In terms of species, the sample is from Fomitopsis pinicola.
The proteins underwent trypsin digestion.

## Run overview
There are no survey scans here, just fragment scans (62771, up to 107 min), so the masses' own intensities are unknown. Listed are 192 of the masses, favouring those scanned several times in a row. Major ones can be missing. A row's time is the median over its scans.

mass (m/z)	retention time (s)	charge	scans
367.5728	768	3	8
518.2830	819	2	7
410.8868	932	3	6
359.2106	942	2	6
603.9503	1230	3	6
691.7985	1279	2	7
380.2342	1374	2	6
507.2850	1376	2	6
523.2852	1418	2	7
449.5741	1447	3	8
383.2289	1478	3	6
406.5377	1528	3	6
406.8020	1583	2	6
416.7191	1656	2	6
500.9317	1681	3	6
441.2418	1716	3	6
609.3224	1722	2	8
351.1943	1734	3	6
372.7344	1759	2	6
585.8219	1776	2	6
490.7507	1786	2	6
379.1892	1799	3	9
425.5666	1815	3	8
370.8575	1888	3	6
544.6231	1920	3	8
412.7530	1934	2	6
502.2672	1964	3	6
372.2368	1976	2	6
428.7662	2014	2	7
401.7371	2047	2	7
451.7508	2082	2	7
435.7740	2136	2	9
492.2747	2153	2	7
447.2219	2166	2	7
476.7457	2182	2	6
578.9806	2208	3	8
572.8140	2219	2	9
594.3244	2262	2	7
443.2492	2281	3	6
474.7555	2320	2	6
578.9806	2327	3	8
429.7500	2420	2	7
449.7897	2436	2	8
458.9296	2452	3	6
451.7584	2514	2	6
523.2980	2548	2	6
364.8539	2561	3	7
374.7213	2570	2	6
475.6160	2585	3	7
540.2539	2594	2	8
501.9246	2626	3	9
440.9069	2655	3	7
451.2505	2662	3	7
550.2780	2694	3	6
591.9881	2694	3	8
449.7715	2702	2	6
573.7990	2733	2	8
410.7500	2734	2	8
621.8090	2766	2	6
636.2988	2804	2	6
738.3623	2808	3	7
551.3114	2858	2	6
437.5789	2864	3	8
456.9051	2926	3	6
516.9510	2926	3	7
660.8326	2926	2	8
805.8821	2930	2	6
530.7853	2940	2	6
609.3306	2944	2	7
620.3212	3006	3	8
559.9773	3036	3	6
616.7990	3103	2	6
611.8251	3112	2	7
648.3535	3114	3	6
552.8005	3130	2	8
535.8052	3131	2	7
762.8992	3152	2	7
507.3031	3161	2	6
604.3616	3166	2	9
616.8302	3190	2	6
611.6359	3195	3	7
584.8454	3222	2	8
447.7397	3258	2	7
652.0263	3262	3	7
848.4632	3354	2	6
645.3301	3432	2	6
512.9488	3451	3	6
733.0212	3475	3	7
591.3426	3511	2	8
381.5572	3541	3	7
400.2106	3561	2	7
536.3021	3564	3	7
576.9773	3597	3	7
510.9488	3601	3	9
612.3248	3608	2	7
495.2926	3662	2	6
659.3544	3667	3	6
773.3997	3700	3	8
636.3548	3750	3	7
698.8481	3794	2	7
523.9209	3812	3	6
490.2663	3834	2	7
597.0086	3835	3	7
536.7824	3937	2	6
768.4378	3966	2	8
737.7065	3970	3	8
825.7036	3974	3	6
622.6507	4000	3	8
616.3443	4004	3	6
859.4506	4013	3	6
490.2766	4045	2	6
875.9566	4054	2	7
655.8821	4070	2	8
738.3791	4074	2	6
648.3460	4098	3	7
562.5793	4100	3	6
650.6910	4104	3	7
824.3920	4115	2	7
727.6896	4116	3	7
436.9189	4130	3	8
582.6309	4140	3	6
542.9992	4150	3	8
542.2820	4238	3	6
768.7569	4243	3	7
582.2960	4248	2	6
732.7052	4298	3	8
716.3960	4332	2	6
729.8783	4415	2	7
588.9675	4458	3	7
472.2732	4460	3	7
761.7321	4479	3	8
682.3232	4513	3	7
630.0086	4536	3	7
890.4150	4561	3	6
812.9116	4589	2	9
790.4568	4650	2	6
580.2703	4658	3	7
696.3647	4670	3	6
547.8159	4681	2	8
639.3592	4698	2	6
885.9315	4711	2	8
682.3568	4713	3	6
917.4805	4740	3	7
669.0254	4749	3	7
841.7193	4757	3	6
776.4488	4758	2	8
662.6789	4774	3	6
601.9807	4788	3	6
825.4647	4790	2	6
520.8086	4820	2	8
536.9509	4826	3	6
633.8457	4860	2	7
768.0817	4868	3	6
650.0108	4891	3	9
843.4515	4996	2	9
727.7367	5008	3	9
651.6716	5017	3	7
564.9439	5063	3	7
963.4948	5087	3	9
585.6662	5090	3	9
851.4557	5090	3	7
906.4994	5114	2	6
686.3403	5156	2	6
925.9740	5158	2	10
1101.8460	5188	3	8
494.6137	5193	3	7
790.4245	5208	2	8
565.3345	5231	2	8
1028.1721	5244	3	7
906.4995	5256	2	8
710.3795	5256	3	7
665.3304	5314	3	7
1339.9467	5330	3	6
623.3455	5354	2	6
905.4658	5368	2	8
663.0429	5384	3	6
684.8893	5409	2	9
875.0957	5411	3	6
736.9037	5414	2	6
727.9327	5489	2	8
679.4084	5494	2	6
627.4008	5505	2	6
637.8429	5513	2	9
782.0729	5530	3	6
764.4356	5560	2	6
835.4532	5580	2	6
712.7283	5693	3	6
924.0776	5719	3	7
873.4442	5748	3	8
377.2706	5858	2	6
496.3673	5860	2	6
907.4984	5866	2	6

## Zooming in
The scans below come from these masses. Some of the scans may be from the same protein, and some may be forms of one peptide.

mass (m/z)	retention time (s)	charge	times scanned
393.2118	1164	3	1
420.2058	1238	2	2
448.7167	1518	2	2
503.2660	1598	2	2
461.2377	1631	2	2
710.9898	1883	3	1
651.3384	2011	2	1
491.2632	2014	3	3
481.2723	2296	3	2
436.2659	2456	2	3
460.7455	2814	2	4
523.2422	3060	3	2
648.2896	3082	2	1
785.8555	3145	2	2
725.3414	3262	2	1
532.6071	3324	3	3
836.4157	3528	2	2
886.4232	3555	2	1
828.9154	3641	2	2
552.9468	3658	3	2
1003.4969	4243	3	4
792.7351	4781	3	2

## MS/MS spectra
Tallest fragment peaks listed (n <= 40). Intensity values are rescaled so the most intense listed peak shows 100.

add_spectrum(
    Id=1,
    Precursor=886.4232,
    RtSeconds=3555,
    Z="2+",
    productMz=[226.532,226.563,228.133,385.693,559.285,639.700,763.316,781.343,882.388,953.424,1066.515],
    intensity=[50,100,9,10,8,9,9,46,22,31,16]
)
Labelled peaks: [(228.13, "b3"), (763.32, "y7-H2O"), (781.34, "y7"), (882.39, "y8"), (953.42, "y9"), (1066.52, "y10")]
ID: IGGVESYIATPSGDYDK (prob. 90%)
Source protein: Dienelactone hydrolase domain-containing protein (FOMPIDRAFT_1023529, S8FHW2, Fomitopsis schrenkii)

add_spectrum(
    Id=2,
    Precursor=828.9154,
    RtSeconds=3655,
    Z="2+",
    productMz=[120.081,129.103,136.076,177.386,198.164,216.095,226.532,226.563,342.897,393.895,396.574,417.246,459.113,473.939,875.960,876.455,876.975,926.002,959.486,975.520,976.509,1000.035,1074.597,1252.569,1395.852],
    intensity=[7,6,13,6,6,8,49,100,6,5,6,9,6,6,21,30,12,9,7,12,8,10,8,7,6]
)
Labelled peaks: [(120.08, "Imm-F"), (129.10, "y1-H2O"), (136.08, "Imm-Y"), (216.10, "b3"), (417.25, "y4"), (975.52, "y10"), (1074.60, "y11")]
ID: SAGYGFVSVATAEAAQK (prob. 90%)
Source protein: RNA-binding domain-containing protein (FOMPIDRAFT_1040339, S8FQL4, Fomitopsis schrenkii)

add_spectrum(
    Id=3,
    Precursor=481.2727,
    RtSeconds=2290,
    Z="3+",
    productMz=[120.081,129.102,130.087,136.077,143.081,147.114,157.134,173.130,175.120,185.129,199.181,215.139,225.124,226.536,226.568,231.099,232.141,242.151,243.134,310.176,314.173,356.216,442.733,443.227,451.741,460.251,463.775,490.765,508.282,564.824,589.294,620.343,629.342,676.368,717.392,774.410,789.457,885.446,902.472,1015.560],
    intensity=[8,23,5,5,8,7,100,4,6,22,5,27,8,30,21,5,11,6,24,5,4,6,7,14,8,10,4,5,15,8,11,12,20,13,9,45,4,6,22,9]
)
Labelled peaks: [(157.13, "a2"), (175.12, "y1"), (185.13, "b2"), (215.14, "IE-CO internal"), (225.12, "IE-H2O internal"), (232.14, "y2"), (242.15, "LQ internal"), (243.13, "IE internal"), (314.17, "b3"), (356.22, "IEL internal"), (442.73, "y8-H2O^2"), (443.23, "y4-NH3"), (451.74, "y8^2"), (460.25, "y4"), (508.28, "y9^2"), (564.82, "y10^2"), (589.29, "y5"), (620.34, "y11-H2O^2"), (629.34, "y11^2"), (717.39, "y6"), (774.41, "y7"), (885.45, "y8-NH3"), (902.47, "y8"), (1015.56, "y9")]
ID: AIELLQGKEVEGR (prob. 99%)
Source protein: RNA-binding domain-containing protein (FOMPIDRAFT_1040339, S8FQL4, Fomitopsis schrenkii)

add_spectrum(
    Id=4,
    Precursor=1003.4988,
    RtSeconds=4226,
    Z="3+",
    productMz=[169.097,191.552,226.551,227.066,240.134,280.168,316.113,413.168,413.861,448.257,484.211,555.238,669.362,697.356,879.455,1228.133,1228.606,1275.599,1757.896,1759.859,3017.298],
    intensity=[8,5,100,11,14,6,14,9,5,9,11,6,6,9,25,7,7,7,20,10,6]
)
Labelled peaks: [(227.07, "b2-H2O"), (240.13, "APA internal"), (316.11, "b3"), (413.17, "b4"), (448.26, "y4"), (484.21, "b5"), (555.24, "b6"), (879.46, "y16^2"), (1757.90, "y16")]
ID: [+42.0106]-SDAPAAPVTENGVPPATEEKVVEETPGFK (prob. 60%)
Source protein: RNA-binding domain-containing protein (FOMPIDRAFT_1040339, S8FQL4, Fomitopsis schrenkii), if the peptide is right

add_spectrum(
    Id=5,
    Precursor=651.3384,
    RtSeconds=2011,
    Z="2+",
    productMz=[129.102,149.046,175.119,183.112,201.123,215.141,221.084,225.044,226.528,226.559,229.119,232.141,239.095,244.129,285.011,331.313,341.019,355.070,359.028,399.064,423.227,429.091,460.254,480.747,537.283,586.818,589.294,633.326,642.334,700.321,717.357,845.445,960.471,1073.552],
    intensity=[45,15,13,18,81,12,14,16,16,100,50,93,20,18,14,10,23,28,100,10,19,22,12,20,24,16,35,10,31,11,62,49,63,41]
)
Labelled peaks: [(175.12, "y1"), (201.12, "a2"), (229.12, "b2"), (232.14, "y2"), (244.13, "DK internal"), (423.23, "y7^2"), (460.25, "y4"), (480.75, "y8^2"), (537.28, "y9^2"), (586.82, "y10^2"), (589.29, "y5"), (642.33, "p-H2O^2"), (700.32, "y6-NH3"), (717.36, "y6"), (845.45, "y7"), (960.47, "y8"), (1073.55, "y9")]
ID: EVLDKQELDGR (prob. 99%)
Source protein: RNA-binding domain-containing protein (FOMPIDRAFT_1040339, S8FQL4, Fomitopsis schrenkii)

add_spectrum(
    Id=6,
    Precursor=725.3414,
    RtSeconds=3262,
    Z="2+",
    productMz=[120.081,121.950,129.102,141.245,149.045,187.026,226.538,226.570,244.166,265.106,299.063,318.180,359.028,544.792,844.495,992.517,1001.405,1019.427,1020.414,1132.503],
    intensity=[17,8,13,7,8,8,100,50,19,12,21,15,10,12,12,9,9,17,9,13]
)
Labelled peaks: [(120.08, "Imm-F"), (129.10, "y1-H2O"), (244.17, "y2"), (318.18, "b3"), (1001.41, "y9-H2O"), (1019.43, "y9"), (1132.50, "y10")]
ID: FGLIEEDDEGTPK (prob. 90%)
Source protein: RRM domain-containing protein (FOMPIDRAFT_1021694, S8EL62, Fomitopsis schrenkii)

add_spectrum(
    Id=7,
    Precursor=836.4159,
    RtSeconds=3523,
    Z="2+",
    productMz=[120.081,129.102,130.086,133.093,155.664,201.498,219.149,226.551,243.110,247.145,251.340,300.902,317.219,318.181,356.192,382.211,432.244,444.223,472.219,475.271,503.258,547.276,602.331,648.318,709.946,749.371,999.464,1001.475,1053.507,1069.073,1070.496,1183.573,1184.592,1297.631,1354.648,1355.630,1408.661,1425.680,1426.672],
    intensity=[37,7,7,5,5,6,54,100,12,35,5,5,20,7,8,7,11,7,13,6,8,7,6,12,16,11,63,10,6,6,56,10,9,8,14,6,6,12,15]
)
Labelled peaks: [(120.08, "Imm-F"), (129.10, "y1-H2O"), (130.09, "y1-NH3"), (219.15, "a2"), (243.11, "AGN internal"), (247.15, "b2"), (317.22, "y3"), (318.18, "b3"), (356.19, "AGNL internal"), (432.24, "y4"), (472.22, "b5-NH3"), (547.28, "y5"), (602.33, "b6"), (648.32, "y6"), (749.37, "y7"), (999.46, "y9"), (1070.50, "y10"), (1183.57, "y11"), (1297.63, "y12"), (1354.65, "y13"), (1355.63, "b13"), (1408.66, "y14-NH3"), (1425.68, "y14"), (1426.67, "y14 13C")]
ID: VFAGNLAYSTTDDGLK (prob. 99%)
Source protein: RNA-binding domain-containing protein (FOMPIDRAFT_1040339, S8FQL4, Fomitopsis schrenkii)

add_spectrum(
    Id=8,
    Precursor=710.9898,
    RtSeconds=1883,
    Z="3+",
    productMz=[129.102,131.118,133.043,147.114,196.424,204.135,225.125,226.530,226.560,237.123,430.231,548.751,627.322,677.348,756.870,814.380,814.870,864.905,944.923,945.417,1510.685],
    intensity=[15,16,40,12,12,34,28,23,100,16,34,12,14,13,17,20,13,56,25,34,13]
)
Labelled peaks: [(129.10, "y1-H2O"), (133.04, "Imm-C(cam)"), (147.11, "y1"), (204.14, "y2"), (225.13, "b2-H2O"), (430.23, "y4"), (627.32, "y12^2"), (756.87, "y14^2"), (814.38, "y15^2"), (864.91, "y16^2"), (944.92, "y17^2"), (945.42, "y17^2 13C")]
ID: [+42.0106]-SLC[+57.0215]TDC[+57.0215]VSGVRHEGTPEGK (prob. 90%)
Source protein: Dienelactone hydrolase domain-containing protein (FOMPIDRAFT_1023529, S8FHW2, Fomitopsis schrenkii)

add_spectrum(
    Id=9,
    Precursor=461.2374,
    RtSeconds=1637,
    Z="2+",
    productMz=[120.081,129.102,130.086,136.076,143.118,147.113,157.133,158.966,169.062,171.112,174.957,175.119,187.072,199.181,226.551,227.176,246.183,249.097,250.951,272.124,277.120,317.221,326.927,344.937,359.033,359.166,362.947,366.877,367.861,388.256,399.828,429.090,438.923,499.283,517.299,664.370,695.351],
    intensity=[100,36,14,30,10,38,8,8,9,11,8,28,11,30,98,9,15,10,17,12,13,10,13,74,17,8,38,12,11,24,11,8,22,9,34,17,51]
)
Labelled peaks: [(120.08, "Imm-F"), (129.10, "y1-H2O"), (130.09, "y1-NH3"), (147.11, "y1"), (169.06, "b2-H2O"), (187.07, "b2"), (246.18, "y2"), (272.12, "EAA internal"), (317.22, "y3"), (388.26, "y4"), (499.28, "y5-H2O"), (517.30, "y5"), (664.37, "y6")]
ID: EGAFEAAVK (prob. 99%)
Source protein: Dienelactone hydrolase domain-containing protein (FOMPIDRAFT_1023529, S8FHW2, Fomitopsis schrenkii)

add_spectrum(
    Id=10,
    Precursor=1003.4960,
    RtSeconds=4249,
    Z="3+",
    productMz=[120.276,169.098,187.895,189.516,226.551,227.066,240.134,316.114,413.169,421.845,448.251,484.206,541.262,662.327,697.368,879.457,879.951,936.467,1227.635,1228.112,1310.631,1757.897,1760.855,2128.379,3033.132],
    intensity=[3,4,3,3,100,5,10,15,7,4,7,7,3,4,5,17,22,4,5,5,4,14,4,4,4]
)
Labelled peaks: [(227.07, "b2-H2O"), (240.13, "APA internal"), (316.11, "b3"), (413.17, "b4"), (448.25, "y4"), (484.21, "b5"), (541.26, "PVTEN internal"), (879.46, "y16^2"), (879.95, "y16^2 13C"), (1227.64, "y23^2"), (1757.90, "y16")]
ID: [+42.0106]-SDAPAAPVTENGVPPATEEKVVEETPGFK (prob. 60%)
Source protein: RNA-binding domain-containing protein (FOMPIDRAFT_1040339, S8FQL4, Fomitopsis schrenkii), if the peptide is right

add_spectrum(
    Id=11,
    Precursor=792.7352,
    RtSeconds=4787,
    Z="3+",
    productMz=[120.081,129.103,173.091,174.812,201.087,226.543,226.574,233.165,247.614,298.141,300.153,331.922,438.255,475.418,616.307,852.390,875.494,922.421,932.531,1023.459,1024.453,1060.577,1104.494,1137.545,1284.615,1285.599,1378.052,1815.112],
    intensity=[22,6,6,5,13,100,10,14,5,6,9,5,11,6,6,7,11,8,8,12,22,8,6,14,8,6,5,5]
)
Labelled peaks: no ion series assigned
ID: no peptide assigned

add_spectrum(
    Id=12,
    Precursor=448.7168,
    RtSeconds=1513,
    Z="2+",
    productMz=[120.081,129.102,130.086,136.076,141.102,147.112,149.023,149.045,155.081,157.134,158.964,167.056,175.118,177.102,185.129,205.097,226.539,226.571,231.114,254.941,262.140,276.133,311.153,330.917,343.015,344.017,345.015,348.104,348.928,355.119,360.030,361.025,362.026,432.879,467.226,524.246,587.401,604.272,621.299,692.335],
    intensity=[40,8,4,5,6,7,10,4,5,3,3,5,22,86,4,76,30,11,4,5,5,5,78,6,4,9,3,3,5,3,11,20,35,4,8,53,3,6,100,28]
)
Labelled peaks: [(120.08, "Imm-F"), (136.08, "Imm-Y"), (155.08, "PG internal"), (175.12, "y1"), (177.10, "a2"), (205.10, "b2"), (276.13, "b3"), (311.15, "y5^2"), (467.23, "y3"), (524.25, "y4"), (604.27, "y5-NH3"), (621.30, "y5"), (692.34, "y6")]
ID: GFAPGYER (prob. 99%)
Source protein: Dienelactone hydrolase domain-containing protein (FOMPIDRAFT_1023529, S8FHW2, Fomitopsis schrenkii)

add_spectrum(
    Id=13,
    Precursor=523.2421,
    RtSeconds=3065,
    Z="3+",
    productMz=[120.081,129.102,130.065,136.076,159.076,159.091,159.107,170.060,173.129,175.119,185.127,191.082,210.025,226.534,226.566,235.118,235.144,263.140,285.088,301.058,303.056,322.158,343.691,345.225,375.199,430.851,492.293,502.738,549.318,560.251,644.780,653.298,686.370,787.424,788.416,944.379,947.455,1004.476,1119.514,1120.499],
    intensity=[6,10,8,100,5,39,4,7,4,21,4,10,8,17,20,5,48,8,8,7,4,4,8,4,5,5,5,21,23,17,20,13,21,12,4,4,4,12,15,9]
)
Labelled peaks: [(120.08, "Imm-F"), (136.08, "Imm-Y"), (159.09, "Imm-W"), (175.12, "y1"), (235.14, "a2"), (263.14, "b2"), (343.69, "y6^2"), (345.23, "y3"), (492.29, "y4"), (502.74, "y9^2"), (549.32, "y5"), (560.25, "y10^2"), (644.78, "y11-NH3^2"), (653.30, "y11^2"), (686.37, "y6"), (787.42, "y7"), (947.46, "y8"), (1004.48, "y9"), (1119.51, "y10")]
ID: VYWDGC[+57.0215]THGFAVR (prob. 99%)
Source protein: Dienelactone hydrolase domain-containing protein (FOMPIDRAFT_1023529, S8FHW2, Fomitopsis schrenkii)

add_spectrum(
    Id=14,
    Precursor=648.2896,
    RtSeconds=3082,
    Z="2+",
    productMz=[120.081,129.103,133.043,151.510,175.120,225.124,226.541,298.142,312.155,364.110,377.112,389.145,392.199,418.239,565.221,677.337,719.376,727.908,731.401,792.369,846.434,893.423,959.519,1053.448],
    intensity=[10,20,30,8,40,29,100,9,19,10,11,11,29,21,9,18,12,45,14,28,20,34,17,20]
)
Labelled peaks: [(133.04, "Imm-C(cam)"), (175.12, "y1"), (225.12, "b2-H2O"), (377.11, "C[+57.0215]TD internal"), (418.24, "y4"), (677.34, "y6"), (792.37, "y7"), (893.42, "y8"), (1053.45, "y9")]
ID: [+42.0106]-SLC[+57.0215]TDC[+57.0215]VSGVR (prob. 99%)
Source protein: Dienelactone hydrolase domain-containing protein (FOMPIDRAFT_1023529, S8FHW2, Fomitopsis schrenkii)

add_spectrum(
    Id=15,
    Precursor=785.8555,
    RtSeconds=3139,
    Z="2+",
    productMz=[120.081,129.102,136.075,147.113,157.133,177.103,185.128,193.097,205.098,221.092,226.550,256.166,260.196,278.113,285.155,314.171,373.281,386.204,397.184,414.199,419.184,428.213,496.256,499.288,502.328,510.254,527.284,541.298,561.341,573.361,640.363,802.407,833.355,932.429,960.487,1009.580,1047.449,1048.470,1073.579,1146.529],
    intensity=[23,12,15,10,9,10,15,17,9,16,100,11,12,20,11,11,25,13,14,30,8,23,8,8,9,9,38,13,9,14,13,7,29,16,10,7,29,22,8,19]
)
Labelled peaks: [(120.08, "Imm-F"), (129.10, "y1-H2O"), (136.08, "Imm-Y"), (147.11, "y1"), (193.10, "a2"), (221.09, "b2"), (278.11, "b3"), (314.17, "VDV internal"), (386.20, "y3-NH3"), (833.36, "y7"), (932.43, "y8"), (1047.45, "y9"), (1146.53, "y10")]
ID: GYGFVDVGDEEQQK (prob. 99%)
Source protein: RNA-binding domain-containing protein (FOMPIDRAFT_1040339, S8FQL4, Fomitopsis schrenkii)

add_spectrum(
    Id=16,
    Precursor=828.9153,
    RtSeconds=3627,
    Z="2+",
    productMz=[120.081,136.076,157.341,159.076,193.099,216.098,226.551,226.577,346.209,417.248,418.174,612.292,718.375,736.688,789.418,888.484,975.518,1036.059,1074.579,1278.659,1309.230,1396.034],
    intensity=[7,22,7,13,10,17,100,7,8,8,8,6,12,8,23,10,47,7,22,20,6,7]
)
The same precursor as scan 2 and at about the same time. Shared peaks include that scan's b3, y4, y10 and y11.
Labelled peaks: [(120.08, "Imm-F"), (136.08, "Imm-Y"), (159.08, "b2"), (216.10, "b3"), (346.21, "y3"), (417.25, "y4"), (418.17, "b5-H2O"), (718.38, "y7"), (789.42, "y8"), (888.48, "y9"), (975.52, "y10"), (1074.58, "y11"), (1278.66, "y13")]
ID: SAGYGFVSVATAEAAQK (prob. 99%)
Source protein: RNA-binding domain-containing protein (FOMPIDRAFT_1040339, S8FQL4, Fomitopsis schrenkii)

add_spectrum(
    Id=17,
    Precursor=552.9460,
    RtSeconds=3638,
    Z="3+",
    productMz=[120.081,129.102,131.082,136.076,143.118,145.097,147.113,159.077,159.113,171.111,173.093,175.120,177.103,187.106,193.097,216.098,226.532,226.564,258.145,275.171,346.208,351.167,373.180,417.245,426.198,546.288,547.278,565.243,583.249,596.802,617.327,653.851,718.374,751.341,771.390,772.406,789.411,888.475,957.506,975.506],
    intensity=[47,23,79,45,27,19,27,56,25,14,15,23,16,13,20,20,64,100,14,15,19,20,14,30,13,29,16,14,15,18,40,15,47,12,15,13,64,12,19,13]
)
The same neutral mass as scan 2, in a different charge state and at about the same time. Recurring here: scan 2's b3, y4 and y10.
Labelled peaks: [(120.08, "Imm-F"), (129.10, "y1-H2O"), (131.08, "a2"), (136.08, "Imm-Y"), (143.12, "VA-CO internal"), (145.10, "AT-CO internal"), (147.11, "y1"), (159.08, "b2"), (159.11, "VS-CO internal"), (171.11, "VA internal"), (173.09, "AT internal"), (187.11, "VS internal"), (216.10, "b3"), (258.15, "y2-NH3"), (275.17, "y2"), (346.21, "y3"), (417.25, "y4"), (546.29, "y5"), (547.28, "p-NH3^3"), (565.24, "b6-H2O"), (583.25, "b6"), (617.33, "y6"), (718.37, "y7"), (751.34, "b8-H2O"), (771.39, "y8-H2O"), (789.41, "y8"), (888.48, "y9"), (957.51, "y10-H2O"), (975.51, "y10")]
ID: SAGYGFVSVATAEAAQK (prob. 99%)
Source protein: RNA-binding domain-containing protein (FOMPIDRAFT_1040339, S8FQL4, Fomitopsis schrenkii)

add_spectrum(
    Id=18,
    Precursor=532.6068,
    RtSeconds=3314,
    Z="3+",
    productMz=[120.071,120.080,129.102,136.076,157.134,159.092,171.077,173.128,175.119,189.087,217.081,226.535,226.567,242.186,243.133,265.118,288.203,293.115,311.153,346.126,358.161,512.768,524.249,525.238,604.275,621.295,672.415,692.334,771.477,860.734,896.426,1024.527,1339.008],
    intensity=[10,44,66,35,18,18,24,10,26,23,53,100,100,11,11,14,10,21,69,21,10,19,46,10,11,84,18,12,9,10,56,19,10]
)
Relative to scan 12, this peptide measures about 699.38 Da heavier. The peaks in common include scan 12's y1, y4, y5, y5^2 and y6.
Labelled peaks: [(120.08, "Imm-F"), (136.08, "Imm-Y"), (175.12, "y1"), (189.09, "a2"), (217.08, "b2"), (242.19, "LK internal"), (243.13, "EI internal"), (265.12, "YE-CO internal"), (293.12, "YE internal"), (311.15, "y5^2"), (346.13, "b3"), (358.16, "DEI internal"), (512.77, "y9^2"), (524.25, "y4"), (604.28, "y5-NH3"), (621.30, "y5"), (692.33, "y6"), (896.43, "y8"), (1024.53, "y9")]
ID: TDEILKGFAPGYER (prob. 99%)
Source protein: Dienelactone hydrolase domain-containing protein (FOMPIDRAFT_1023529, S8FHW2, Fomitopsis schrenkii)

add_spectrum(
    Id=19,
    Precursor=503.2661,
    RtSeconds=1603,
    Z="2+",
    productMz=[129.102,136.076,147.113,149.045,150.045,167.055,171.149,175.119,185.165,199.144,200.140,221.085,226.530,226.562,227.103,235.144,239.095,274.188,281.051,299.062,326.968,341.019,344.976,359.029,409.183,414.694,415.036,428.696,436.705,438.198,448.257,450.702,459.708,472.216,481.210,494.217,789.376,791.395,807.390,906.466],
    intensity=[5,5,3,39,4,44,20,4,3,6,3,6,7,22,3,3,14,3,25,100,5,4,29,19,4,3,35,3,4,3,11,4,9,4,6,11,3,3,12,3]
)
Labelled peaks: [(129.10, "y1-H2O"), (147.11, "y1"), (171.15, "a2"), (199.14, "b2"), (448.26, "y4"), (789.38, "y7-H2O"), (807.39, "y7"), (906.47, "y8")]
ID: VVEETPGFK (prob. 90%)
Source protein: RNA-binding domain-containing protein (FOMPIDRAFT_1040339, S8FQL4, Fomitopsis schrenkii)

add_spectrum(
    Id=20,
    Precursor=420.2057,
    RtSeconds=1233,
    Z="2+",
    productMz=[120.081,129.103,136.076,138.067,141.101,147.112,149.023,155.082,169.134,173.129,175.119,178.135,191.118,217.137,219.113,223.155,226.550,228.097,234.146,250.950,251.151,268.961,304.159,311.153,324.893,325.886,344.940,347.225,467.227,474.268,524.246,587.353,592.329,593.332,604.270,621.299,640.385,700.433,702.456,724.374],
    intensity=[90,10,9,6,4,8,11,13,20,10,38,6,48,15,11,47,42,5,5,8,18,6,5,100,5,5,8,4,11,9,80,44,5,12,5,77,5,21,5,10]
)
Relative to scan 12, the neutral mass is about 57.02 Da lighter. The peaks in common include that scan's y1, y3, y4, y5 and y5^2. Shifted by that mass: scan 12's b3 to 219.11 (b2 here).
Labelled peaks: [(120.08, "Imm-F"), (136.08, "Imm-Y"), (155.08, "PG internal"), (175.12, "y1"), (191.12, "a2"), (219.11, "b2"), (304.16, "y2"), (311.15, "y5^2"), (467.23, "y3"), (524.25, "y4"), (604.27, "y5-NH3"), (621.30, "y5")]
ID: FAPGYER (prob. 99%)
Source protein: Dienelactone hydrolase domain-containing protein (FOMPIDRAFT_1023529, S8FHW2, Fomitopsis schrenkii)

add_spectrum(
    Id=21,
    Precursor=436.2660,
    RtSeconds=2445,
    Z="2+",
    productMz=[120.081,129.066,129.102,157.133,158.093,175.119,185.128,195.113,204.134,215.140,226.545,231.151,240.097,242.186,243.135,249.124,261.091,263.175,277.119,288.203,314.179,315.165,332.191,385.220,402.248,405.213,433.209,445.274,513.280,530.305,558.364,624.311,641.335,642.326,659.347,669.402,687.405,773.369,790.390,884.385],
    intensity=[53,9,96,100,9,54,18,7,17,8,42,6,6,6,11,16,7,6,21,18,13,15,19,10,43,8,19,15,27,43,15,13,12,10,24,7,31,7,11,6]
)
Compared with scan 3, this peptide measures about 570.28 Da lighter. Recurring here: that scan's b2. Shifted by that mass: that scan's y7 to 204.13 (y2 here), y8 to 332.19 (y3 here), y9 to 445.27 (y4 here).
Labelled peaks: [(129.10, "y1-H2O"), (157.13, "a2"), (185.13, "b2"), (204.13, "y2"), (315.17, "y3-NH3"), (332.19, "y3"), (445.27, "y4"), (558.36, "y5"), (669.40, "y6-H2O"), (687.41, "y6")]
ID: AIELLQGK (prob. 99%)
Source protein: RNA-binding domain-containing protein (FOMPIDRAFT_1040339, S8FQL4, Fomitopsis schrenkii)
Probable co-eluting peptide: IKFEMEQNLR, charge 3, m/z 436.56; its peaks: y1 175.12, b2 242.19, y2 288.20, y3 402.25, y4 530.31, y5 659.35, y6 790.39

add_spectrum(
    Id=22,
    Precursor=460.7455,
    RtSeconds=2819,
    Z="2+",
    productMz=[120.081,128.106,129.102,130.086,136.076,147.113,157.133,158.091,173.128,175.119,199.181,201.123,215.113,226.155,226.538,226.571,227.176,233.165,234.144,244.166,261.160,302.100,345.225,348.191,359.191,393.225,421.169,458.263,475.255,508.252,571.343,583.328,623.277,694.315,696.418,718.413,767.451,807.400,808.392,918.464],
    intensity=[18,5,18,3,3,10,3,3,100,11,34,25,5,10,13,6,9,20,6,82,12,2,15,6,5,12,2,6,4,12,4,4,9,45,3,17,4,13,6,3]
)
Labelled peaks: [(120.08, "Imm-F"), (158.09, "y1-NH3"), (175.12, "y1"), (199.18, "a2"), (227.18, "b2"), (302.10, "ADD internal"), (393.23, "y3"), (508.25, "y4"), (623.28, "y5"), (694.32, "y6"), (807.40, "y7")]
ID: LLADDFAR (prob. 99%)
Source protein: Dienelactone hydrolase domain-containing protein (FOMPIDRAFT_1023529, S8FHW2, Fomitopsis schrenkii)

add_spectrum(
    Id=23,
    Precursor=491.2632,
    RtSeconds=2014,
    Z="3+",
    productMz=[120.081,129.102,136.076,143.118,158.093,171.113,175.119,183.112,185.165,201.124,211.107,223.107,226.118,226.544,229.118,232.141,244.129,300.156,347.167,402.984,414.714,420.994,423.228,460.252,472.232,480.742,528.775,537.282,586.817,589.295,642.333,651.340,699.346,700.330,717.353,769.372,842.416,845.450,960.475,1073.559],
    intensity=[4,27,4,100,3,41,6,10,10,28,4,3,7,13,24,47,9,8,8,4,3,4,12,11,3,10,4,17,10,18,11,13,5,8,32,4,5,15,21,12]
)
Relative to scan 5, the neutral mass is about 170.11 Da heavier. The peaks in common include scan 5's y6, y7, y7^2, y8, y8^2, y9, y9^2 and y10^2.
Labelled peaks: [(143.12, "a2"), (158.09, "y1-NH3"), (171.11, "b2"), (175.12, "y1"), (201.12, "VE-CO internal"), (211.11, "VE-H2O internal"), (229.12, "VE internal"), (232.14, "y2"), (244.13, "DK internal"), (300.16, "b3"), (347.17, "y3"), (414.71, "y7-NH3^2"), (423.23, "y7^2"), (460.25, "y4"), (472.23, "y8-NH3^2"), (480.74, "y8^2"), (528.78, "y9-NH3^2"), (537.28, "y9^2"), (586.82, "y10^2"), (589.30, "y5"), (642.33, "y11-H2O^2"), (651.34, "y11^2"), (699.35, "y6-H2O"), (700.33, "y6-NH3"), (717.35, "y6"), (845.45, "y7"), (960.48, "y8"), (1073.56, "y9")]
ID: AVEVLDKQELDGR (prob. 99%)
Source protein: RNA-binding domain-containing protein (FOMPIDRAFT_1040339, S8FQL4, Fomitopsis schrenkii)

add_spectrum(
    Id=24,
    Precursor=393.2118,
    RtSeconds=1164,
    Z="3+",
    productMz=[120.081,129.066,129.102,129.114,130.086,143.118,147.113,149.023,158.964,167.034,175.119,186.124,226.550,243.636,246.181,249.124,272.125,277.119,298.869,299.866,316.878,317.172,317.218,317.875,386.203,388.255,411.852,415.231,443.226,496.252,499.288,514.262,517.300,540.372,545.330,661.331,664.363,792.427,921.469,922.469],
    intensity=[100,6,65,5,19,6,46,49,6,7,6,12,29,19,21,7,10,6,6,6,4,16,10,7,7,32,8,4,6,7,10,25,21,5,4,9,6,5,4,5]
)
Against scan 9, this peptide measures about 256.15 Da heavier. The peaks in common include scan 9's y1, y2, y3, y4, y5 and y6. Shifted by that mass: that scan's b2 to 443.23 (b5 here).
Labelled peaks: [(120.08, "b3-H2O^2"), (129.07, "b2"), (129.10, "y1-H2O"), (130.09, "y1-NH3"), (147.11, "y1"), (186.12, "GK internal"), (246.18, "y2"), (249.12, "b6-NH3^2"), (272.13, "EAA internal"), (277.12, "FE internal"), (317.22, "y3"), (386.20, "b4"), (388.26, "y4"), (415.23, "a5"), (443.23, "b5"), (496.25, "b6-H2O"), (499.29, "y5-H2O"), (514.26, "b6"), (517.30, "y5"), (661.33, "b7"), (664.36, "y6"), (792.43, "y8"), (921.47, "y9"), (922.47, "y9 13C")]
ID: AGKEGAFEAAVK (prob. 99%)
Source protein: Dienelactone hydrolase domain-containing protein (FOMPIDRAFT_1023529, S8FHW2, Fomitopsis schrenkii)

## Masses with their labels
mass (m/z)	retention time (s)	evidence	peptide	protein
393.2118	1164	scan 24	AGKEGAFEAAVK	Dienelactone hydrolase domain-containing protein (S8FHW2)
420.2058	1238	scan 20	FAPGYER	Dienelactone hydrolase domain-containing protein (S8FHW2)
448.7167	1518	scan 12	GFAPGYER	Dienelactone hydrolase domain-containing protein (S8FHW2)
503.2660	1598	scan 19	VVEETPGFK	RNA-binding domain-containing protein (S8FQL4)
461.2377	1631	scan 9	EGAFEAAVK	Dienelactone hydrolase domain-containing protein (S8FHW2)
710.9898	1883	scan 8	[+42.0106]-SLC[+57.0215]TDC[+57.0215]VSGVRHEGTPEGK	Dienelactone hydrolase domain-containing protein (S8FHW2)
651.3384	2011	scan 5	EVLDKQELDGR	RNA-binding domain-containing protein (S8FQL4)
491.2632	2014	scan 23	AVEVLDKQELDGR	RNA-binding domain-containing protein (S8FQL4)
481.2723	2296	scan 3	AIELLQGKEVEGR	RNA-binding domain-containing protein (S8FQL4)
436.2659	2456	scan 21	AIELLQGK	RNA-binding domain-containing protein (S8FQL4)
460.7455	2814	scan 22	LLADDFAR	Dienelactone hydrolase domain-containing protein (S8FHW2)
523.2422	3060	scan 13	VYWDGC[+57.0215]THGFAVR	Dienelactone hydrolase domain-containing protein (S8FHW2)
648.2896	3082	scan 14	[+42.0106]-SLC[+57.0215]TDC[+57.0215]VSGVR	Dienelactone hydrolase domain-containing protein (S8FHW2)
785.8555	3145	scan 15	GYGFVDVGDEEQQK	RNA-binding domain-containing protein (S8FQL4)
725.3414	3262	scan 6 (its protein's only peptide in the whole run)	FGLIEEDDEGTPK	RRM domain-containing protein (S8EL62) (rests on one peptide)
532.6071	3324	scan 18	TDEILKGFAPGYER	Dienelactone hydrolase domain-containing protein (S8FHW2)
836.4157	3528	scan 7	VFAGNLAYSTTDDGLK	RNA-binding domain-containing protein (S8FQL4)
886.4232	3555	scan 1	IGGVESYIATPSGDYDK	Dienelactone hydrolase domain-containing protein (S8FHW2)
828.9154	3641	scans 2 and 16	SAGYGFVSVATAEAAQK	RNA-binding domain-containing protein (S8FQL4)
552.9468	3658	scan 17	SAGYGFVSVATAEAAQK	RNA-binding domain-containing protein (S8FQL4)
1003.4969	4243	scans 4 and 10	[+42.0106]-SDAPAAPVTENGVPPATEEKVVEETPGFK (uncertain)	RNA-binding domain-containing protein (S8FQL4), if the peptide is right
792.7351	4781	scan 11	unknown	-

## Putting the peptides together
- Scans 1, 8, 9, 12, 13, 14, 18, 20, 22 and 24: 10 peptides of Dienelactone hydrolase domain-containing protein (FOMPIDRAFT_1023529, S8FHW2, Fomitopsis schrenkii). These scans cover residues 2-20, 24-40, 60-67, 194-220 and 230-241 of its 247 residues.
- Scans 2, 3, 5, 7, 15, 16, 17, 19, 21 and 23: 8 peptides of RNA-binding domain-containing protein (FOMPIDRAFT_1040339, S8FQL4, Fomitopsis schrenkii). These scans cover residues 22-46, 68-97, 274-287 and 289-301 of its 682 residues. Scans 4 and 10 may belong here too.